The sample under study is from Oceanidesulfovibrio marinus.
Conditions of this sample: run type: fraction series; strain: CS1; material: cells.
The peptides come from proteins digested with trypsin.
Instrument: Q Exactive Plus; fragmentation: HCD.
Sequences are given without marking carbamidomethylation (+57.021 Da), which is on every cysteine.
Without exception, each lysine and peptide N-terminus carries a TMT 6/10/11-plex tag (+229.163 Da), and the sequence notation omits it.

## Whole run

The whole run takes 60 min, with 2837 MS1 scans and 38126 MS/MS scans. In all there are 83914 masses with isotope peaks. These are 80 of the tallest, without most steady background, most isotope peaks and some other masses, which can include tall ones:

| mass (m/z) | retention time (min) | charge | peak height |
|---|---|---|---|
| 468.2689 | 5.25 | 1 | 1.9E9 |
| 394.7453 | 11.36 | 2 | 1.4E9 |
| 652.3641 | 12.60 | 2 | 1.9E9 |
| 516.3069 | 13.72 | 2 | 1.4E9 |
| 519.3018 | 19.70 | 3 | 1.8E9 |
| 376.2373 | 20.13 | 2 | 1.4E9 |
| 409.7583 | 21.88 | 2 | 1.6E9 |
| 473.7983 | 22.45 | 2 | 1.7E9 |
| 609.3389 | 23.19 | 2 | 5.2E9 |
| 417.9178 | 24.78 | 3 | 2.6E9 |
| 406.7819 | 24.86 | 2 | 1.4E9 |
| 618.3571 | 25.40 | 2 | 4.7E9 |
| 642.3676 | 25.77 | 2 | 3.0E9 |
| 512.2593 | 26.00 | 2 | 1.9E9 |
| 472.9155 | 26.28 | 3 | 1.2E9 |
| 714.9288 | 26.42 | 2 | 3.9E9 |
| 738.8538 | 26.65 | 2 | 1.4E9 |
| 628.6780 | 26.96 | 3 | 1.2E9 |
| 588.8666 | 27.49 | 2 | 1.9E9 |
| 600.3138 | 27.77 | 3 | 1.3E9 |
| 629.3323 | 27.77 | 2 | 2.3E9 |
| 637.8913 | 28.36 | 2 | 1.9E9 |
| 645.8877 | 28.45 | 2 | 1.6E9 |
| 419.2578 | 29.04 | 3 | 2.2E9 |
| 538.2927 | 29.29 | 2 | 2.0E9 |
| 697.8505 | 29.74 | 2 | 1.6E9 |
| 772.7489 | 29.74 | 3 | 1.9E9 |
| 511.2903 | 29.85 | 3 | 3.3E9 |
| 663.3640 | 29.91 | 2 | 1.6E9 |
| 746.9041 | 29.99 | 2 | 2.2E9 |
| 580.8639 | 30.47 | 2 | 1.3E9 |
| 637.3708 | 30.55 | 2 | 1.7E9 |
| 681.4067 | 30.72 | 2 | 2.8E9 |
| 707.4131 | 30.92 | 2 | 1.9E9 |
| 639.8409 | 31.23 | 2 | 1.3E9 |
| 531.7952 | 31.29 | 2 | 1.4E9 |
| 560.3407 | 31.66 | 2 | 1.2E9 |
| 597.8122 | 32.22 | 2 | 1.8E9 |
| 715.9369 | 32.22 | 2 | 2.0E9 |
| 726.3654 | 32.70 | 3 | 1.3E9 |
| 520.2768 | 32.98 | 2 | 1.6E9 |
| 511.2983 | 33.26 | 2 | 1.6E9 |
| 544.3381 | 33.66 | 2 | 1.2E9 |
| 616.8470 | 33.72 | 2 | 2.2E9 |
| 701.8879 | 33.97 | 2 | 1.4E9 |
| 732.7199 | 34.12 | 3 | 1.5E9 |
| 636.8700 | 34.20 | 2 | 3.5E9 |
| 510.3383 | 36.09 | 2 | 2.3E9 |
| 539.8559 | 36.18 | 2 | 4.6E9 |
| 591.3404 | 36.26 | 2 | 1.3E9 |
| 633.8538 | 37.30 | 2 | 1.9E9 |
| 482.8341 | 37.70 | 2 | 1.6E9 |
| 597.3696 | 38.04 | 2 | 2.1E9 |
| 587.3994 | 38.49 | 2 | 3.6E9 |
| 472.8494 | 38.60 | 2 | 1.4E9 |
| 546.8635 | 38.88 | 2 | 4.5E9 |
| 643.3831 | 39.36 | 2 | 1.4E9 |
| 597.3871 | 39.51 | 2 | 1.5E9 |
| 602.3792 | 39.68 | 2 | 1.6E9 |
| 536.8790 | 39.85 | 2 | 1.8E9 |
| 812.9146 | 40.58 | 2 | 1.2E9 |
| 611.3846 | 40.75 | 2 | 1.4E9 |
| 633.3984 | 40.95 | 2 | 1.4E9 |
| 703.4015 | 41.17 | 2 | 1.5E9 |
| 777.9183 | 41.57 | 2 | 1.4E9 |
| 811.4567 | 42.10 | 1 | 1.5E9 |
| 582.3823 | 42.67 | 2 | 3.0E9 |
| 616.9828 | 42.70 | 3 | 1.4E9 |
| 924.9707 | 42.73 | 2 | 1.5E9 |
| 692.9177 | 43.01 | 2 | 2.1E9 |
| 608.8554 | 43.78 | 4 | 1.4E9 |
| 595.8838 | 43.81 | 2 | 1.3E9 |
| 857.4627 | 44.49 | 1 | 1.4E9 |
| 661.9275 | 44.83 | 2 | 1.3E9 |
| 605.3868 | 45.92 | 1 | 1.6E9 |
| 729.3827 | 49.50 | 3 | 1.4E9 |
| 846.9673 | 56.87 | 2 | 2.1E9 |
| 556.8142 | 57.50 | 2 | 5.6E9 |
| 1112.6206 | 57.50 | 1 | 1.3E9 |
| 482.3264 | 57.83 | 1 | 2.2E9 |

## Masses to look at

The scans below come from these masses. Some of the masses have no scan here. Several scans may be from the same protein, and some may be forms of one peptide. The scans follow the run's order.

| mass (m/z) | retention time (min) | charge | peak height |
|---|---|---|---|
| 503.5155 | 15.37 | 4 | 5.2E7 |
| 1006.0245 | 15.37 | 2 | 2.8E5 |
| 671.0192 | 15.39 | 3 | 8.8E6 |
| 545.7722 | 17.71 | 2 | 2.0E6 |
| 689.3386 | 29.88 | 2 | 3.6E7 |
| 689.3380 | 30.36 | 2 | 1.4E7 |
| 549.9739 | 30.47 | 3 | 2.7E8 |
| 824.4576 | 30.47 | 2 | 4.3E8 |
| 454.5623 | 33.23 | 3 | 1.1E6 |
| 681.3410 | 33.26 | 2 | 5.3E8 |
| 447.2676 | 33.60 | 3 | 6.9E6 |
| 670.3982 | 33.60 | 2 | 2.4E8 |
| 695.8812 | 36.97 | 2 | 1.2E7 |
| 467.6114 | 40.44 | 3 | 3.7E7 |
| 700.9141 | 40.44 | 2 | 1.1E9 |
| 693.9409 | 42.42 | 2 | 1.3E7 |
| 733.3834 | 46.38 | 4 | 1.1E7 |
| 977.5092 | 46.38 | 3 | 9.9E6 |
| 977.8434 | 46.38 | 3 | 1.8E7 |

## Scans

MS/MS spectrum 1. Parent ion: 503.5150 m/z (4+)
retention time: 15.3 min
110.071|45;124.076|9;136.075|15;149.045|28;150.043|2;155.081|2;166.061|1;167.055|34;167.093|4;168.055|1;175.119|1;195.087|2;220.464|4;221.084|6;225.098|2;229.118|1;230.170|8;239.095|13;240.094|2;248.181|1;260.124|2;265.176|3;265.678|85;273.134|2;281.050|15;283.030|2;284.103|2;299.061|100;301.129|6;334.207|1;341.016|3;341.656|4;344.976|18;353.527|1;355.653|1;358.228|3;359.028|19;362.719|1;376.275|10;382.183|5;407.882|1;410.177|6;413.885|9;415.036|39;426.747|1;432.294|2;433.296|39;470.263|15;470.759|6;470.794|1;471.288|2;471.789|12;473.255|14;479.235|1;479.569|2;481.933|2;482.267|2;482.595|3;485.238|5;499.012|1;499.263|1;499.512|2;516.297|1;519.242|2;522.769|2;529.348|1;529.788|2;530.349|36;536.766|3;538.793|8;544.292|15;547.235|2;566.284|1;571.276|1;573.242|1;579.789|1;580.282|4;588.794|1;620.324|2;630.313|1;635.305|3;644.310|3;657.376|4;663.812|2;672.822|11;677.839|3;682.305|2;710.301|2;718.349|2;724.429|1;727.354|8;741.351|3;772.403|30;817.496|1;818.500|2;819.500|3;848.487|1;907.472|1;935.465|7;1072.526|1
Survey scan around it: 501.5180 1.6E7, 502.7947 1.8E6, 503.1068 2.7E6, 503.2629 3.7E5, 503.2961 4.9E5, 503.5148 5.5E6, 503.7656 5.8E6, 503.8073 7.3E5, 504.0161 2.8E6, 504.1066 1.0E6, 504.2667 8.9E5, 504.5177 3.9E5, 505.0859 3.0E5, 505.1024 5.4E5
Candidate sequences:
1. QDALDYHSQGHPGK, confident, 99%
Protein: Malate dehydrogenase (E8L03_13895, A0ABX6NIA6)
Annotation: {"110.071": "immonium H", "136.075": "immonium Y", "155.081": "internal PG", "167.093": "internal GH-CO", "195.087": "internal GH", "225.098": "internal HS", "229.118": "internal LD", "230.170": "whole tag", "265.678": "y3^2", "273.134": "internal YH-CO", "301.129": "internal YH", "334.207": "y4^2", "358.228": "b1", "362.719": "y5^2", "376.275": "y1", "410.177": "internal HSQG", "413.885": "y9^3", "426.747": "y6^2", "433.296": "y2", "470.263": "y7^2", "473.255": "b2", "499.012": "parent-H2O^4", "499.263": "parent-NH3^4", "499.512": "parent-NH3^4 13C", "516.297": "a3", "529.788": "y8-H2O^2", "530.349": "y3", "536.766": "b7^2", "538.793": "y8^2", "544.292": "b3", "571.276": "b8-H2O^2", "580.282": "b8^2", "620.324": "y9^2", "635.305": "b9-H2O^2", "644.310": "b9^2", "657.376": "b4", "663.812": "b10-H2O^2", "672.822": "b10^2", "677.839": "y10^2", "724.429": "y5", "741.351": "b11^2", "772.403": "b5", "907.472": "a6", "935.465": "b6", "1072.526": "b7"}

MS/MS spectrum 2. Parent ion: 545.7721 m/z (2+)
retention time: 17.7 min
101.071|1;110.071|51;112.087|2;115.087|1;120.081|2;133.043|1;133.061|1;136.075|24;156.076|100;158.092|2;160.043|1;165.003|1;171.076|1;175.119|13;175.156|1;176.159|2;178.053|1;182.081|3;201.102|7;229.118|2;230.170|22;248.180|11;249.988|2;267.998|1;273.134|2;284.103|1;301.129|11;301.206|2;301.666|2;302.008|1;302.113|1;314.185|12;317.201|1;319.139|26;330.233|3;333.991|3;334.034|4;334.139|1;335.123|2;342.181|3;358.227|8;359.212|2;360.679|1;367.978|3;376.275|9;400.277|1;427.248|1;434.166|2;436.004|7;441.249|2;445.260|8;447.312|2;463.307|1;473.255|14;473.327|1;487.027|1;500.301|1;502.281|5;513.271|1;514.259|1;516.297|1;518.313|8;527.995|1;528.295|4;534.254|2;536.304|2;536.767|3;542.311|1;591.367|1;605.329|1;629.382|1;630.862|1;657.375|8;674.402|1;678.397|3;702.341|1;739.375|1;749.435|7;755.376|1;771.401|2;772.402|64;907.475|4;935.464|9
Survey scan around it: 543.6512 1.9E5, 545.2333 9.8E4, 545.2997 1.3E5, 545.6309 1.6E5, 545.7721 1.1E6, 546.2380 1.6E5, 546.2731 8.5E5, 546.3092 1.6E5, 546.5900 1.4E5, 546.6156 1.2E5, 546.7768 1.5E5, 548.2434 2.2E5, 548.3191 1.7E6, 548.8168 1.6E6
Compared with scan 1, the neutral mass is about 920.50 Da lighter. Shared peaks include that scan's b1, b2, b4, b5 and b6.
Candidate sequences:
1. QDALDYH, probable, 90%
Protein: Malate dehydrogenase (E8L03_13895, A0ABX6NIA6)
Annotation: {"101.071": "immonium Q", "110.071": "immonium H", "136.075": "immonium Y", "156.076": "y1", "229.118": "internal LD", "230.170": "whole tag", "301.129": "y2-H2O", "319.139": "y2", "330.233": "a1", "358.227": "b1", "434.166": "y3", "445.260": "a2", "473.255": "b2", "516.297": "a3", "536.767": "parent-H2O^2", "629.382": "a4", "657.375": "b4", "755.376": "b5-NH3", "772.402": "b5", "907.475": "a6", "935.464": "b6"}

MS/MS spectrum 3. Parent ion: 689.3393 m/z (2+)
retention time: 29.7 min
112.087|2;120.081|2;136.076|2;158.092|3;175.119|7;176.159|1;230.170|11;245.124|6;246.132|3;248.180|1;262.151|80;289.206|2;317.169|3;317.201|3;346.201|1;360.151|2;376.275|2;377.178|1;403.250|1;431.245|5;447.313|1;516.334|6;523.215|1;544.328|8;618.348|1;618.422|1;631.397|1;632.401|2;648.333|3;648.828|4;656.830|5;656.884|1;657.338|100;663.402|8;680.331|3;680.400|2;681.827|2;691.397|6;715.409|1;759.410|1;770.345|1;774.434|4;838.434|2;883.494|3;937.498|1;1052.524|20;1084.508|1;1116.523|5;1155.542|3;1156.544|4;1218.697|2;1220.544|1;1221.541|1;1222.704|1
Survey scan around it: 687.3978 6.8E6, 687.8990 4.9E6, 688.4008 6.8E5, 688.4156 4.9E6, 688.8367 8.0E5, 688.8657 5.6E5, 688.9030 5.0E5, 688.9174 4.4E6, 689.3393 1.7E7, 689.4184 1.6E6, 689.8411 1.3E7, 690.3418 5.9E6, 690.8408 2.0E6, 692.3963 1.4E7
Candidate sequences:
1. SNIFM[+15.9949]YDSR, confident, 99%
Protein: Malate dehydrogenase (E8L03_13895, A0ABX6NIA6)
Annotation: {"112.087": "immonium R-NH3", "120.081": "immonium F", "136.076": "immonium Y", "158.092": "y1-NH3", "175.119": "y1", "230.170": "whole tag", "245.124": "y2-NH3", "262.151": "y2", "289.206": "a1", "317.201": "b1", "360.151": "y3-NH3", "377.178": "y3", "403.250": "a2", "431.245": "b2", "516.334": "a3", "523.215": "y4-NH3", "544.328": "b3", "657.338": "parent-CH4SO^2", "663.402": "a4", "680.331": "parent-H2O^2", "691.397": "b4", "770.345": "y6-CH4SO", "774.434": "b5-CH4SO", "838.434": "b5", "937.498": "b6-CH4SO", "1052.524": "b7-CH4SO", "1116.523": "b7"}

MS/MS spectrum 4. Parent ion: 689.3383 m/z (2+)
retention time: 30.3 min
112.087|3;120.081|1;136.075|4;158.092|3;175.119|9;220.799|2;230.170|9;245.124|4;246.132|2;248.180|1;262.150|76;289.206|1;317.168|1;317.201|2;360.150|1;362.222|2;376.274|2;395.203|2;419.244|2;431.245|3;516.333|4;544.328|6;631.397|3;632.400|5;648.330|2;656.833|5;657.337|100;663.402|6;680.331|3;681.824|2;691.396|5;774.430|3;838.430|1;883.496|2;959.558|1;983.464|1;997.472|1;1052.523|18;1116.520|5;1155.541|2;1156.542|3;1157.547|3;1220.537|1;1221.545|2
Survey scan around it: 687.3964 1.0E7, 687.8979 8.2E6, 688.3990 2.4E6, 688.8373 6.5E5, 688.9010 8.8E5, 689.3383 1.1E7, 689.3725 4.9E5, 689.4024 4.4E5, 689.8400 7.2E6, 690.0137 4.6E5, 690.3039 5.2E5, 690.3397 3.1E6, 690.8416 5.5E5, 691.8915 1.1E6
Same precursor as scan 3. The peaks in common include that scan's b1, b2, b3, b4, b5, b7, y1 and y2.
Candidate sequences:
1. SNIFM[+15.9949]YDSR, confident, 99%
Protein: Malate dehydrogenase (E8L03_13895, A0ABX6NIA6)
Annotation: {"112.087": "immonium R-NH3", "120.081": "immonium F", "136.075": "immonium Y", "158.092": "y1-NH3", "175.119": "y1", "230.170": "whole tag", "245.124": "y2-NH3", "262.150": "y2", "289.206": "a1", "317.201": "b1", "360.150": "y3-NH3", "431.245": "b2", "516.333": "a3", "544.328": "b3", "657.337": "parent-CH4SO^2", "663.402": "a4", "680.331": "parent-H2O^2", "691.396": "b4", "774.430": "b5-CH4SO", "838.430": "b5", "997.472": "y8-CH4SO", "1052.523": "b7-CH4SO", "1116.520": "b7"}

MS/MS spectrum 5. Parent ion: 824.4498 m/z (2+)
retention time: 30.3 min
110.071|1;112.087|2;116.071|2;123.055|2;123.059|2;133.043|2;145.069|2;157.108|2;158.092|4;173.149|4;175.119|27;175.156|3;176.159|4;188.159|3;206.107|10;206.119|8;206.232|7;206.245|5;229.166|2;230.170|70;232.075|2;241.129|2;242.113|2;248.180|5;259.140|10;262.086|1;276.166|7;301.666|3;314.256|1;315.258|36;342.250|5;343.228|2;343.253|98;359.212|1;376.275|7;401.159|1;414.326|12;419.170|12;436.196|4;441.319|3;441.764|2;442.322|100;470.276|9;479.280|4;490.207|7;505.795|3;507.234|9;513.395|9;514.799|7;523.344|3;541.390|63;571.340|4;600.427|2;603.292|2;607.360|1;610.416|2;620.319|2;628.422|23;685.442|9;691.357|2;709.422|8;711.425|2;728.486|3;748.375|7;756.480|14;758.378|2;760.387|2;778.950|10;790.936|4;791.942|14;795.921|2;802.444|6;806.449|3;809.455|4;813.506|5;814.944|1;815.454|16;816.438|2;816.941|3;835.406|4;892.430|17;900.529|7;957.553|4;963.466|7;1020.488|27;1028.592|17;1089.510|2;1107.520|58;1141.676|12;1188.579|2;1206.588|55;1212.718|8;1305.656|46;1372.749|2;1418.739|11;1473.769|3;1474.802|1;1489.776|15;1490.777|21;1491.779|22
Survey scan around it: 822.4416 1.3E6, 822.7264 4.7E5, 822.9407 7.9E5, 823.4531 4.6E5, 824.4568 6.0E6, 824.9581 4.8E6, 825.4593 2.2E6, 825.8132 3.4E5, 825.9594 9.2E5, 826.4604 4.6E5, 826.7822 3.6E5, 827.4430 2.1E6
Candidate sequences:
1. LVVSGAGSGAIACTR, probable, 90%
Protein: Malate dehydrogenase (E8L03_13895, A0ABX6NIA6)
Annotation: {"112.087": "immonium R-NH3", "133.043": "immonium C(cam)", "157.108": "y1-H2O", "158.092": "y1-NH3", "175.119": "y1", "230.170": "whole tag", "232.075": "internal AC", "259.140": "y2-NH3", "262.086": "internal CT", "276.166": "y2", "315.258": "a1", "343.253": "b1", "414.326": "a2", "419.170": "y3-NH3", "436.196": "y3", "442.322": "b2", "490.207": "y4-NH3", "507.234": "y4", "513.395": "a3", "541.390": "b3", "600.427": "a4", "603.292": "y5-NH3", "610.416": "b4-H2O", "620.319": "y5", "628.422": "b4", "685.442": "b5", "691.357": "y6", "728.486": "a6", "748.375": "y7", "756.480": "b6", "813.506": "b7", "815.454": "parent-H2O^2", "835.406": "y8", "892.430": "y9", "900.529": "b8", "957.553": "b9", "963.466": "y10", "1020.488": "y11", "1028.592": "b10", "1089.510": "y12-H2O", "1107.520": "y12", "1141.676": "b11", "1188.579": "y13-H2O", "1206.588": "y13", "1212.718": "b12", "1305.656": "y14", "1372.749": "b13"}

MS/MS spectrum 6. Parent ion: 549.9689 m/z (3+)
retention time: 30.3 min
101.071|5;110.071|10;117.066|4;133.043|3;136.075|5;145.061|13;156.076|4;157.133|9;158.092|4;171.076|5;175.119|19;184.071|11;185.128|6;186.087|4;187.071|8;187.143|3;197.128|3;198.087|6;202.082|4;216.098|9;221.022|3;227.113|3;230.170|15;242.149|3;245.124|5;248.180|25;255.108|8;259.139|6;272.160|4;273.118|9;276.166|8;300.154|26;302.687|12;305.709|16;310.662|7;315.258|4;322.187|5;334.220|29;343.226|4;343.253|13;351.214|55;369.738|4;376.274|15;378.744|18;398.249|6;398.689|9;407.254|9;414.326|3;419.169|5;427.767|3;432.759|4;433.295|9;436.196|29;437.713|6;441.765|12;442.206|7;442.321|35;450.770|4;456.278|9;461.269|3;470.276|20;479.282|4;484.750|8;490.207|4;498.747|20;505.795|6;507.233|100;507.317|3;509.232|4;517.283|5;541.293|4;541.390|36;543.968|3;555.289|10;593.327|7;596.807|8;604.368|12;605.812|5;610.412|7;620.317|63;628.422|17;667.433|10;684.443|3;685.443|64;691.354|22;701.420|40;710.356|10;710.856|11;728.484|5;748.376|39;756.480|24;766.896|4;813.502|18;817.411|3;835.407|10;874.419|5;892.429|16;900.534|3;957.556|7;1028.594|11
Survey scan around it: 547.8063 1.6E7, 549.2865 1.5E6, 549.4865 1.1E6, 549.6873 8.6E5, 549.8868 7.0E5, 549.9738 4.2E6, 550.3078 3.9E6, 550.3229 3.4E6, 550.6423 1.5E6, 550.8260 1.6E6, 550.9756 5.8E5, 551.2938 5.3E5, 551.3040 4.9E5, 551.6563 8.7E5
Same neutral mass as scan 5, in a different charge state and at about the same time. Recurring here: scan 5's y2, y3, y4, y5, y6, y7, y8 and y9.
Candidate sequences:
1. LVVSGAGSGAIACTR, probable, 90%
Protein: Malate dehydrogenase (E8L03_13895, A0ABX6NIA6)
Annotation: {"117.066": "internal SG-CO", "133.043": "immonium C(cam)", "145.061": "internal SG", "157.133": "internal AI-CO", "158.092": "y1-NH3", "175.119": "y1", "184.071": "internal GSG-H2O", "185.128": "internal AI", "186.087": "internal GAG", "198.087": "internal SGA-H2O", "202.082": "internal GSG", "216.098": "internal SGA", "230.170": "whole tag", "242.149": "internal GAI", "259.139": "y2-NH3", "273.118": "internal SGAG", "276.166": "y2", "310.662": "y5^2", "315.258": "a1", "343.253": "b1", "414.326": "a2", "419.169": "y3-NH3", "436.196": "y3", "437.713": "y9-H2O^2", "442.321": "b2", "490.207": "y4-NH3", "507.233": "y4", "541.390": "b3", "543.968": "parent-H2O^3", "610.412": "b4-H2O", "620.317": "y5", "628.422": "b4", "667.433": "b5-H2O", "685.443": "b5", "691.354": "y6", "728.484": "a6", "748.376": "y7", "756.480": "b6", "813.502": "b7", "835.407": "y8", "874.419": "y9-H2O", "892.429": "y9", "900.534": "b8", "957.556": "b9", "1028.594": "b10"}

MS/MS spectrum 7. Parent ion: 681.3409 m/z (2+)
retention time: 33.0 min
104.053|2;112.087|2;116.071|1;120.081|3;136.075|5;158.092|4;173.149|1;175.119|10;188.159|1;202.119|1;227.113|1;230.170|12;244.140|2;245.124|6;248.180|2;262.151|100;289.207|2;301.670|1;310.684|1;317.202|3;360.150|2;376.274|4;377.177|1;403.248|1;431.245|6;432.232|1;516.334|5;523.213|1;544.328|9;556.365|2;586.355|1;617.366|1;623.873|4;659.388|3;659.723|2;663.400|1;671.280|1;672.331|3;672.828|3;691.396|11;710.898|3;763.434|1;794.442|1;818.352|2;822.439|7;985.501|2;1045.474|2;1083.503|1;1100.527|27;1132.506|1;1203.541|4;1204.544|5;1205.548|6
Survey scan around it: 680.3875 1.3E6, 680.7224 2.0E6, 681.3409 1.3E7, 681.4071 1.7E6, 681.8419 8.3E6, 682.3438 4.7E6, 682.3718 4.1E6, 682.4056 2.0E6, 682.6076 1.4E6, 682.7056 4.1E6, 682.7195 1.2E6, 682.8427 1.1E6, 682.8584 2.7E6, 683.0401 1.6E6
Compared with scan 4, the neutral mass is about 15.99 Da lighter. Recurring here: scan 4's b1, b2, b3, b4, y1 and y2. Shifted by that mass: scan 4's b5 to 822.439, b7 to 1100.527.
Candidate sequences:
1. SNIFMYDSR, confident, 99%
Protein: Malate dehydrogenase (E8L03_13895, A0ABX6NIA6)
Annotation: {"104.053": "immonium M", "112.087": "immonium R-NH3", "120.081": "immonium F", "136.075": "immonium Y", "158.092": "y1-NH3", "175.119": "y1", "230.170": "whole tag", "244.140": "y2-H2O", "245.124": "y2-NH3", "262.151": "y2", "289.207": "a1", "317.202": "b1", "360.150": "y3-NH3", "377.177": "y3", "403.248": "a2", "431.245": "b2", "516.334": "a3", "523.213": "y4-NH3", "544.328": "b3", "663.400": "a4", "671.280": "y5", "672.331": "parent-H2O^2", "672.828": "parent-NH3^2", "691.396": "b4", "794.442": "a5", "818.352": "y6", "822.439": "b5", "985.501": "b6", "1045.474": "y8", "1083.503": "b7-NH3", "1100.527": "b7"}

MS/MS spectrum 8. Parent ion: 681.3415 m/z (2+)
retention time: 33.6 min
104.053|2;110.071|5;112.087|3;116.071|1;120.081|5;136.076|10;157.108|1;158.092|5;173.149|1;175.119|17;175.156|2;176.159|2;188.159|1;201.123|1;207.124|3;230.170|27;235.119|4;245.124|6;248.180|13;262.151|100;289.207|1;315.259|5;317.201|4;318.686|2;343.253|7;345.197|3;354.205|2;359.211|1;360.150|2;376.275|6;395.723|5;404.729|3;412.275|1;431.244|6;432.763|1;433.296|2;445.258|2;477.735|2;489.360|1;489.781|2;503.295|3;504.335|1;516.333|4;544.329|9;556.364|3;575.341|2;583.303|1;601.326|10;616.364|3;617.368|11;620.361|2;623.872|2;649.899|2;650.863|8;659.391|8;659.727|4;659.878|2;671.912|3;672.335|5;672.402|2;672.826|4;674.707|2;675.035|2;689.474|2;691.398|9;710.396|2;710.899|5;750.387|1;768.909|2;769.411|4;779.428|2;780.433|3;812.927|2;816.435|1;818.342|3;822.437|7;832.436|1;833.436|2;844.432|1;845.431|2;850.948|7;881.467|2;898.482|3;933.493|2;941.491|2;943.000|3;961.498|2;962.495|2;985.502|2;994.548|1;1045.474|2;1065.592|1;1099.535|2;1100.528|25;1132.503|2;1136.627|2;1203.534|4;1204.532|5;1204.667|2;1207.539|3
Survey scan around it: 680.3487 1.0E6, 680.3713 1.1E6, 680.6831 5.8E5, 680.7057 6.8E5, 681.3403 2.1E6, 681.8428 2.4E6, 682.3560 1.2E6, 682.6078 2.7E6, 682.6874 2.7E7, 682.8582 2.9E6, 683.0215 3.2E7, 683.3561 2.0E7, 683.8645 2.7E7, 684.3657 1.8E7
Same precursor as scan 7. Recurring here: scan 7's b4, b5, b6, b7, y1, y2, y6 and y8.
Candidate sequences:
1. SNIFMYDSR, confident, 99%
Protein: Malate dehydrogenase (E8L03_13895, A0ABX6NIA6)
Annotation: {"104.053": "immonium M", "112.087": "immonium R-NH3", "120.081": "immonium F", "136.076": "immonium Y", "157.108": "y1-H2O", "158.092": "y1-NH3", "175.119": "y1", "230.170": "whole tag", "245.124": "y2-NH3", "262.151": "y2", "289.207": "a1", "317.201": "b1", "360.150": "y3-NH3", "431.244": "b2", "516.333": "a3", "544.329": "b3", "672.335": "parent-H2O^2", "672.826": "parent-NH3^2", "691.398": "b4", "818.342": "y6", "822.437": "b5", "985.502": "b6", "1045.474": "y8", "1100.528": "b7"}

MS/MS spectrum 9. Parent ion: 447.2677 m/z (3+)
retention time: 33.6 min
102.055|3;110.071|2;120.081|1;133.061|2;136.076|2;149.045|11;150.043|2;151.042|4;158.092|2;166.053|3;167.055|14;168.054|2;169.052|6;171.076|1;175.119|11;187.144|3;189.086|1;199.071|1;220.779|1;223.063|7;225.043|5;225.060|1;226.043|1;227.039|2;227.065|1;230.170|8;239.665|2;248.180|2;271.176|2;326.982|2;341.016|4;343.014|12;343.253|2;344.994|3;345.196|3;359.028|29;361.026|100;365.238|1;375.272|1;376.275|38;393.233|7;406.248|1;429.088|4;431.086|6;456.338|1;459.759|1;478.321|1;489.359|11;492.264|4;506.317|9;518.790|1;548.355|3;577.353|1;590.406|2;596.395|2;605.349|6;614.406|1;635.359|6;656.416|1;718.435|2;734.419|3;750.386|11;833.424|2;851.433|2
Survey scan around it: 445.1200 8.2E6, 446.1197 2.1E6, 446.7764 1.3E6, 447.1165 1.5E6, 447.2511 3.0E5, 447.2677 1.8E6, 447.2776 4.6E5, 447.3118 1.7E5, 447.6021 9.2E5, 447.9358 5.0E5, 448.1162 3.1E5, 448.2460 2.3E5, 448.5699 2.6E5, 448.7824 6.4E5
Candidate sequences:
1. YIEDTLK, confident, 99%
Protein: Malate dehydrogenase (E8L03_13895, A0ABX6NIA6)
Annotation: {"102.055": "immonium E", "136.076": "immonium Y", "230.170": "whole tag", "365.238": "a1", "376.275": "y1", "393.233": "b1", "478.321": "a2", "489.359": "y2", "506.317": "b2", "590.406": "y3", "635.359": "b3", "750.386": "b4", "833.424": "b5-H2O", "851.433": "b5"}

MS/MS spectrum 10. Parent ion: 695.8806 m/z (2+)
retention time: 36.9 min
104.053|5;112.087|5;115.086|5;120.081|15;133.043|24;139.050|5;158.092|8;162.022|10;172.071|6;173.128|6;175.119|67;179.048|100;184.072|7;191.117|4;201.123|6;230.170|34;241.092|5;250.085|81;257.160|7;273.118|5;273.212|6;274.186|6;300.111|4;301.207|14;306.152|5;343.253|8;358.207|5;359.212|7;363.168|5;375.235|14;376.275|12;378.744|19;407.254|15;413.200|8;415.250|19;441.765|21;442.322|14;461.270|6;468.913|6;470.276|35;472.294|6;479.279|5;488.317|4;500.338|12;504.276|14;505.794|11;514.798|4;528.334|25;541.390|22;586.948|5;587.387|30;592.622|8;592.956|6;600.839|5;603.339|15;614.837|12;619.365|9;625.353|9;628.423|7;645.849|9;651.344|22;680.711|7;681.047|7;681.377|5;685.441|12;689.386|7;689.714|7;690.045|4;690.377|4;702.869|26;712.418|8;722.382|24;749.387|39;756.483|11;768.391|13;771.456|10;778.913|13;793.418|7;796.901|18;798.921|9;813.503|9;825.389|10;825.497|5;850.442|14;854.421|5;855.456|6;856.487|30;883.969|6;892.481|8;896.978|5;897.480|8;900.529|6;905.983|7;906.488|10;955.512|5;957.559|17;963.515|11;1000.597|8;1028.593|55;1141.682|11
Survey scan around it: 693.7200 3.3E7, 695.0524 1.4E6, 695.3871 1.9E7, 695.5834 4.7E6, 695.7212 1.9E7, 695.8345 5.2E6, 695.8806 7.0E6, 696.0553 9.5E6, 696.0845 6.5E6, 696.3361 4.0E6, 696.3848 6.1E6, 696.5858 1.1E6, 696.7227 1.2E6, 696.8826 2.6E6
Against scan 6, the neutral mass is about 257.14 Da lighter. The peaks in common include scan 6's b3, b4, b5, b6, b7, b8, b9 and b10.
Candidate sequences:
1. LVVSGAGSGAIAC, confident, 99%
Protein: Malate dehydrogenase (E8L03_13895, A0ABX6NIA6)
Annotation: {"133.043": "immonium C(cam)", "179.048": "y1", "230.170": "whole tag", "250.085": "y2", "273.118": "internal SGAG", "343.253": "b1", "363.168": "y3", "442.322": "b2", "541.390": "b3", "628.423": "b4", "685.441": "b5", "756.483": "b6", "813.503": "b7", "900.529": "b8", "957.559": "b9", "1000.597": "a10", "1028.593": "b10", "1141.682": "b11"}

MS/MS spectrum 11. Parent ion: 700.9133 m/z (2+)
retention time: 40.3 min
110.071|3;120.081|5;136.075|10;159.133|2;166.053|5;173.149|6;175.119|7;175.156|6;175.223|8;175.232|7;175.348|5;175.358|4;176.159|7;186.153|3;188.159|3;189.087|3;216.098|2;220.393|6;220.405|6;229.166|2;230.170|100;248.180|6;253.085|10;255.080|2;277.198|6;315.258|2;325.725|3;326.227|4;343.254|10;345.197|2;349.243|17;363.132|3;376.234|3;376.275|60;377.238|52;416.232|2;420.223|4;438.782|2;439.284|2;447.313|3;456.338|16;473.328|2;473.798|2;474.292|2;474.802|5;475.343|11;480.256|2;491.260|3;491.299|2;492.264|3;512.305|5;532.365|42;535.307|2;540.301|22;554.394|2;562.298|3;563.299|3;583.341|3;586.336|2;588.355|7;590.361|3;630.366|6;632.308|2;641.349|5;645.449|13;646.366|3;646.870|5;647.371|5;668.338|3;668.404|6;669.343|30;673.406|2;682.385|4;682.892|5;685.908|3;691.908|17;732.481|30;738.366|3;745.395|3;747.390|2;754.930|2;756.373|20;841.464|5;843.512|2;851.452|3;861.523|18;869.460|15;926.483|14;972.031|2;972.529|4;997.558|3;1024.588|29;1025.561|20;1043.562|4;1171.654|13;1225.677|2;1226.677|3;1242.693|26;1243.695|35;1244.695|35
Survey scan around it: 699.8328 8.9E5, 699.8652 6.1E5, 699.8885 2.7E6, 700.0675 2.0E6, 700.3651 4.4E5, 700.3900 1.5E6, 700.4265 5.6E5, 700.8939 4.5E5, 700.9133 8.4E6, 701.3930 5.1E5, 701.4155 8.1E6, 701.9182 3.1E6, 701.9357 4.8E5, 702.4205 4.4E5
Candidate sequences:
1. FYESLGVK, confident, 99%
Protein: Malate dehydrogenase (E8L03_13895, A0ABX6NIA6)
Annotation: {"120.081": "immonium F", "136.075": "immonium Y", "230.170": "whole tag", "349.243": "a1", "376.275": "y1", "377.238": "b1", "475.343": "y2", "512.305": "a2", "532.365": "y3", "540.301": "b2", "641.349": "a3", "645.449": "y4", "669.343": "b3", "691.908": "parent-H2O^2", "732.481": "y5", "738.366": "b4-H2O", "756.373": "b4", "841.464": "a5", "843.512": "y6-H2O", "851.452": "b5-H2O", "861.523": "y6", "869.460": "b5", "926.483": "b6", "1024.588": "y7"}

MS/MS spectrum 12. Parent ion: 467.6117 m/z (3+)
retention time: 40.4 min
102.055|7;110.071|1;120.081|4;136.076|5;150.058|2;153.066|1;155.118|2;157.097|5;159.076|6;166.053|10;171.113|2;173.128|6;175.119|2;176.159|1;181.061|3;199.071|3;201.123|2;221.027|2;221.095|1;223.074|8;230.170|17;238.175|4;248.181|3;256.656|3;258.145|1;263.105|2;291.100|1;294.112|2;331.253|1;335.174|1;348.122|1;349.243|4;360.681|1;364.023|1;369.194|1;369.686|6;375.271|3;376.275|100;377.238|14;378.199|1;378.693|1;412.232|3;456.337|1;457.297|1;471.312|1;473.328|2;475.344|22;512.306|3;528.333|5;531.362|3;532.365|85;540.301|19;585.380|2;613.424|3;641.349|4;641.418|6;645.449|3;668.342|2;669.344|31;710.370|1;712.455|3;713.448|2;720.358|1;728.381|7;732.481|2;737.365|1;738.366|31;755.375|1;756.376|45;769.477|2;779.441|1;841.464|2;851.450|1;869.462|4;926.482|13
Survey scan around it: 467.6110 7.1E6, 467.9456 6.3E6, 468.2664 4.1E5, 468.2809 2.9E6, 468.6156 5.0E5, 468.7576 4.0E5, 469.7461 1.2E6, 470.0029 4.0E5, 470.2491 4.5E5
The same neutral mass as scan 11, at another charge and at about the same time. Shared peaks include scan 11's b4, b5, b6, y1, y2, y3, y4 and y5.
Candidate sequences:
1. FYESLGVK, confident, 99%
Protein: Malate dehydrogenase (E8L03_13895, A0ABX6NIA6)
Annotation: {"102.055": "immonium E", "120.081": "immonium F", "136.076": "immonium Y", "157.097": "internal GV", "171.113": "internal LG", "173.128": "internal SL-CO", "201.123": "internal SL", "230.170": "whole tag", "238.175": "y2^2", "258.145": "internal SLG", "349.243": "a1", "376.275": "y1", "377.238": "b1", "475.344": "y2", "512.306": "a2", "532.365": "y3", "540.301": "b2", "641.349": "a3", "645.449": "y4", "669.344": "b3", "728.381": "a4", "732.481": "y5", "738.366": "b4-H2O", "756.376": "b4", "841.464": "a5", "851.450": "b5-H2O", "869.462": "b5", "926.482": "b6"}

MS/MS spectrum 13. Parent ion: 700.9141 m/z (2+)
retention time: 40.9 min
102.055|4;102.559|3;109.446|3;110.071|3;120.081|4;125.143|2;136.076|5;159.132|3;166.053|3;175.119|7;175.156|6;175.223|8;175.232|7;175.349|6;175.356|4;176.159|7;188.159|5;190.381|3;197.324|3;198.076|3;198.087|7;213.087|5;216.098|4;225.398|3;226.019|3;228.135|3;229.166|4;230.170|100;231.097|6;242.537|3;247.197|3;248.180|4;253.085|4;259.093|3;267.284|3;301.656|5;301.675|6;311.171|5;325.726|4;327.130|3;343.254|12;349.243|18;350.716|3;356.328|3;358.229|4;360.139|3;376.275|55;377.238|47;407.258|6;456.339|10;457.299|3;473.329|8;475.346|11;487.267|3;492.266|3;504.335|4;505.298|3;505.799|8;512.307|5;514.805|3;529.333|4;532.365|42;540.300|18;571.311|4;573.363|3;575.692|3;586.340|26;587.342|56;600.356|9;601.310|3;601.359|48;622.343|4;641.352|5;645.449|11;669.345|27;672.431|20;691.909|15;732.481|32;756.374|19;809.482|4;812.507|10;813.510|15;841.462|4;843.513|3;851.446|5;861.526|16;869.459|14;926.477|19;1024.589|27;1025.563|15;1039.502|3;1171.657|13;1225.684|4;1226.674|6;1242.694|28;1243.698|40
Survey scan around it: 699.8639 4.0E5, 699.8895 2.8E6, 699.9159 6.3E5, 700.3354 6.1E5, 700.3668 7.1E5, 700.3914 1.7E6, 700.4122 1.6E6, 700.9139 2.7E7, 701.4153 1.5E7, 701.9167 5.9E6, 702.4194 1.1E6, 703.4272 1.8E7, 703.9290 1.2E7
Same neutral mass as scan 12, in a different charge state and at about the same time. The peaks in common include that scan's b4, b5, b6, y1, y2, y3, y4 and y5.
Candidate sequences:
1. FYESLGVK, confident, 99%
Protein: Malate dehydrogenase (E8L03_13895, A0ABX6NIA6)
Annotation: {"102.055": "immonium E", "120.081": "immonium F", "136.076": "immonium Y", "230.170": "whole tag", "349.243": "a1", "358.229": "y5-NH3^2", "376.275": "y1", "377.238": "b1", "475.346": "y2", "512.307": "a2", "532.365": "y3", "540.300": "b2", "641.352": "a3", "645.449": "y4", "669.345": "b3", "691.909": "parent-H2O^2", "732.481": "y5", "756.374": "b4", "841.462": "a5", "843.513": "y6-H2O", "851.446": "b5-H2O", "861.526": "y6", "869.459": "b5", "926.477": "b6", "1024.589": "y7"}

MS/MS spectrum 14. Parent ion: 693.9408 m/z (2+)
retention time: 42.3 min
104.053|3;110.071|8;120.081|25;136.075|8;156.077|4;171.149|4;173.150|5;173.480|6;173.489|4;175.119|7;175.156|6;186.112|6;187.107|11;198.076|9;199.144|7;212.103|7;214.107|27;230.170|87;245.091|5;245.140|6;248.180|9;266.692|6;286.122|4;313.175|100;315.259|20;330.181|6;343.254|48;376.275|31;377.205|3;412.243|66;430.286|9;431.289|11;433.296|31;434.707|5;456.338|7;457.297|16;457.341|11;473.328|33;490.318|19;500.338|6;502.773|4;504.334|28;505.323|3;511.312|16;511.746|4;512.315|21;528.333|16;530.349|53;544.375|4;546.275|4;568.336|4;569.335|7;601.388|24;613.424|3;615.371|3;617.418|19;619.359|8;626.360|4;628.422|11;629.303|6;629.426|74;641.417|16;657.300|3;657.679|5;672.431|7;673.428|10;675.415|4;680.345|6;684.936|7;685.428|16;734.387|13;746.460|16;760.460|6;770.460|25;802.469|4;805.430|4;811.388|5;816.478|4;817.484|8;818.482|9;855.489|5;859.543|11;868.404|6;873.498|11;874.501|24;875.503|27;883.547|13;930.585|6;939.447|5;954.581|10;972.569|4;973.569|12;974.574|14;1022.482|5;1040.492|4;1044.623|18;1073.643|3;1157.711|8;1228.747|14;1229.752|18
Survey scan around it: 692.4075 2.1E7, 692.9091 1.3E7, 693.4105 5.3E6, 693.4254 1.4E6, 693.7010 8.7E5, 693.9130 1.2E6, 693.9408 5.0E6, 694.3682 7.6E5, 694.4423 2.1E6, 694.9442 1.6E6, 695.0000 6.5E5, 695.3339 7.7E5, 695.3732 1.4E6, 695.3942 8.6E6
Candidate sequences:
1. INALEIAGK, confident, 99%
Protein: Malate dehydrogenase (E8L03_13895, A0ABX6NIA6)
Annotation: {"230.170": "whole tag", "315.259": "a1", "343.254": "b1", "376.275": "y1", "433.296": "y2", "457.297": "b2", "500.338": "a3", "504.334": "y3", "511.312": "b3-NH3", "528.333": "b3", "613.424": "a4", "617.418": "y4", "641.417": "b4", "684.936": "parent-H2O^2", "685.428": "parent-NH3^2", "746.460": "y5", "770.460": "b5", "859.543": "y6", "883.547": "b6", "930.585": "y7", "954.581": "b7", "1044.623": "y8"}

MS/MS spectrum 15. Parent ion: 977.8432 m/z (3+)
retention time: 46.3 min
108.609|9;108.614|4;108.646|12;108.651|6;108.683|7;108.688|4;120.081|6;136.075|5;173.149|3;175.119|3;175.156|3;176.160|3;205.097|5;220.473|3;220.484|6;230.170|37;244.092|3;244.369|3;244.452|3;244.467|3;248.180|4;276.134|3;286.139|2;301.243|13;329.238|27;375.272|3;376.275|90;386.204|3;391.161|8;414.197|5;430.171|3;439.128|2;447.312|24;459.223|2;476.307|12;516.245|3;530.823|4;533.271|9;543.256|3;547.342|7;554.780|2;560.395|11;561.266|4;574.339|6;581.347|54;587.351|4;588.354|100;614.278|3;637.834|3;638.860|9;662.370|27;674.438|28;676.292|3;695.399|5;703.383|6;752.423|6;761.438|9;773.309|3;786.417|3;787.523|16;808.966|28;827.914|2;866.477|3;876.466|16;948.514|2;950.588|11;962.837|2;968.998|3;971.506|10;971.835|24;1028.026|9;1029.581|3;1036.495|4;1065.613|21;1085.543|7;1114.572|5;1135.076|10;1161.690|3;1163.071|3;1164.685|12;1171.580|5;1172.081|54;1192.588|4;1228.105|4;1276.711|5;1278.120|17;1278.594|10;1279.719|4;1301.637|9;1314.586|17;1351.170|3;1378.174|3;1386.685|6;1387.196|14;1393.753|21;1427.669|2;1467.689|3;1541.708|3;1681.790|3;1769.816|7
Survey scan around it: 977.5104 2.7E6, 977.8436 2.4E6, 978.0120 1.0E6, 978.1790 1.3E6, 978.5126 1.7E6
Candidate sequences:
1. VFADVDCYDLNIDTKDPDK as its M+1 isotope, confident, 99%
Protein: Malate dehydrogenase (E8L03_13895, A0ABX6NIA6)
Annotation: {"120.081": "immonium F", "136.075": "immonium Y", "230.170": "whole tag", "286.139": "internal ADV", "301.243": "a1", "329.238": "b1", "376.275": "y1", "439.128": "internal DCY", "476.307": "b2", "530.823": "y5^2", "547.342": "b3", "574.339": "internal DTK", "581.347": "y6^2", "588.354": "y3", "638.860": "y7^2", "662.370": "b4", "695.399": "y8^2", "703.383": "y4", "752.423": "y9^2", "761.438": "b5", "808.966": "y10^2", "866.477": "y11^2", "876.466": "b6", "971.506": "parent-H2O^3", "971.835": "parent-NH3^3", "1028.026": "y13^2", "1036.495": "b7", "1085.543": "y14^2", "1114.572": "b15^2", "1135.076": "y15^2", "1161.690": "y6", "1163.071": "b16-H2O^2", "1172.081": "b16^2", "1192.588": "y16^2", "1228.105": "y17^2", "1276.711": "y7", "1278.120": "b18^2", "1301.637": "y18^2", "1314.586": "b9", "1427.669": "b10", "1541.708": "b11", "1769.816": "b13"}

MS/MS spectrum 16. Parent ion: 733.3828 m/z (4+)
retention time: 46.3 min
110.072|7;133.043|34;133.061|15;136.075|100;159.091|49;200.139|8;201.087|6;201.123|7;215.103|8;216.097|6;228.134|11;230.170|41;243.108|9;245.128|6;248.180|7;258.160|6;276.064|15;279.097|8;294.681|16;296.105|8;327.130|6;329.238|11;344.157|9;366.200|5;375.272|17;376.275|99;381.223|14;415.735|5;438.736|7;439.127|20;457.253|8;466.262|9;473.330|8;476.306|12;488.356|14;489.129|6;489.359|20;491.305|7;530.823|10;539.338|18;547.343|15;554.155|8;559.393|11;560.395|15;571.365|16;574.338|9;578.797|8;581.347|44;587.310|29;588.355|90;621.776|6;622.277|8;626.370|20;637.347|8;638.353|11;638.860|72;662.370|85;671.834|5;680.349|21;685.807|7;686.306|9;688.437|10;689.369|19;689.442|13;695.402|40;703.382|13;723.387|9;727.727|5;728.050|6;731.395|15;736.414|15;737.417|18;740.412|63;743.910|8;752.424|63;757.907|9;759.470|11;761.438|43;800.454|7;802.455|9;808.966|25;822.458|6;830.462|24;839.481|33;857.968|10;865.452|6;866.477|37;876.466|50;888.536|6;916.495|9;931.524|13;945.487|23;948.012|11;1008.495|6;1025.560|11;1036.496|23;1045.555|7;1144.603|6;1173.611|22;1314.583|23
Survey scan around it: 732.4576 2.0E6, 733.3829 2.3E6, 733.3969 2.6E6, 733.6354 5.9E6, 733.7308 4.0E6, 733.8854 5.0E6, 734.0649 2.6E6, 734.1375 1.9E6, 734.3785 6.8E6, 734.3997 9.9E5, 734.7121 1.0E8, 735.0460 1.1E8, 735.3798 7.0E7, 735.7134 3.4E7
Candidate sequences:
1. VFADVDCYDLNIDTKDPDK, confident, 99%
Protein: Malate dehydrogenase (E8L03_13895, A0ABX6NIA6)
Annotation: {"133.043": "immonium C(cam)", "136.075": "immonium Y", "200.139": "internal LN-CO", "215.103": "internal DV", "228.134": "internal LN", "230.170": "whole tag", "276.064": "internal DC", "279.097": "internal YD", "294.681": "y3^2", "329.238": "b1", "376.275": "y1", "439.127": "internal DCY", "476.306": "b2", "491.305": "y2", "530.823": "y5^2", "547.343": "b3", "554.155": "internal DCYD", "574.338": "internal DTK", "581.347": "y6^2", "588.355": "y3", "638.860": "y7^2", "662.370": "b4", "689.369": "internal DTKD", "695.402": "y8^2", "703.382": "y4", "743.910": "y9-NH3^2", "752.424": "y9^2", "761.438": "b5", "800.454": "y10-NH3^2", "808.966": "y10^2", "857.968": "y11-NH3^2", "866.477": "y11^2", "876.466": "b6", "948.012": "y12^2", "1008.495": "a7", "1036.496": "b7", "1314.583": "b9"}
Looks chimeric with: EIVCVTNQWVNSYK (3+, m/z 733.40): y2 539.338, b3 571.365, y3 626.370, b4 731.395, y4 740.412, b5 830.462, y5 839.481, y6 1025.560, b7 1045.555, b8 1173.611

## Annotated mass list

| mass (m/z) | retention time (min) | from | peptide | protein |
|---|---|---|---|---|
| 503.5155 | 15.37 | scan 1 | QDALDYHSQGHPGK | Malate dehydrogenase (A0ABX6NIA6) |
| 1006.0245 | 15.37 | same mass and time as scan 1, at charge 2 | QDALDYHSQGHPGK | Malate dehydrogenase (A0ABX6NIA6) |
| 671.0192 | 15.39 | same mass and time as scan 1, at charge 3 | QDALDYHSQGHPGK | Malate dehydrogenase (A0ABX6NIA6) |
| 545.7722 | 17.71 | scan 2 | QDALDYH | Malate dehydrogenase (A0ABX6NIA6) |
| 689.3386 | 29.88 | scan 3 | SNIFM[+15.9949]YDSR | Malate dehydrogenase (A0ABX6NIA6) |
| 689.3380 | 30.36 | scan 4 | SNIFM[+15.9949]YDSR | Malate dehydrogenase (A0ABX6NIA6) |
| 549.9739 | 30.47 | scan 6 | LVVSGAGSGAIACTR | Malate dehydrogenase (A0ABX6NIA6) |
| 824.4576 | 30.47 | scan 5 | LVVSGAGSGAIACTR | Malate dehydrogenase (A0ABX6NIA6) |
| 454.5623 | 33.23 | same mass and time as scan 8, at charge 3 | SNIFMYDSR | Malate dehydrogenase (A0ABX6NIA6) |
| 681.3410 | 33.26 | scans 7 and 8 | SNIFMYDSR | Malate dehydrogenase (A0ABX6NIA6) |
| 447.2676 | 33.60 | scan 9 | YIEDTLK | Malate dehydrogenase (A0ABX6NIA6) |
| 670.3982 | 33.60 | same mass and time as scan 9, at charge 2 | YIEDTLK | Malate dehydrogenase (A0ABX6NIA6) |
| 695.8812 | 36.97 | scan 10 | LVVSGAGSGAIAC | Malate dehydrogenase (A0ABX6NIA6) |
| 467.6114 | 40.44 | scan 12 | FYESLGVK | Malate dehydrogenase (A0ABX6NIA6) |
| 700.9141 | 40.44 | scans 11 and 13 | FYESLGVK | Malate dehydrogenase (A0ABX6NIA6) |
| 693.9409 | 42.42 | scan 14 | INALEIAGK | Malate dehydrogenase (A0ABX6NIA6) |
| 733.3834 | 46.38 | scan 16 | VFADVDCYDLNIDTKDPDK | Malate dehydrogenase (A0ABX6NIA6) |
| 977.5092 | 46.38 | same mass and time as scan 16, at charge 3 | VFADVDCYDLNIDTKDPDK | Malate dehydrogenase (A0ABX6NIA6) |
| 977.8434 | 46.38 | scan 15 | VFADVDCYDLNIDTKDPDK as its M+1 isotope | Malate dehydrogenase (A0ABX6NIA6) |

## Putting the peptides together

- Scans 1, 2, 3, 4, 5, 6, 7, 8, 9, 10, 11, 12, 13, 14, 15 and 16: 9 peptides of Malate dehydrogenase (E8L03_13895, A0ABX6NIA6). These scans cover residues 7-20, 100-118, 145-151, 175-183, 190-212 and 214-222 of its 440 residues.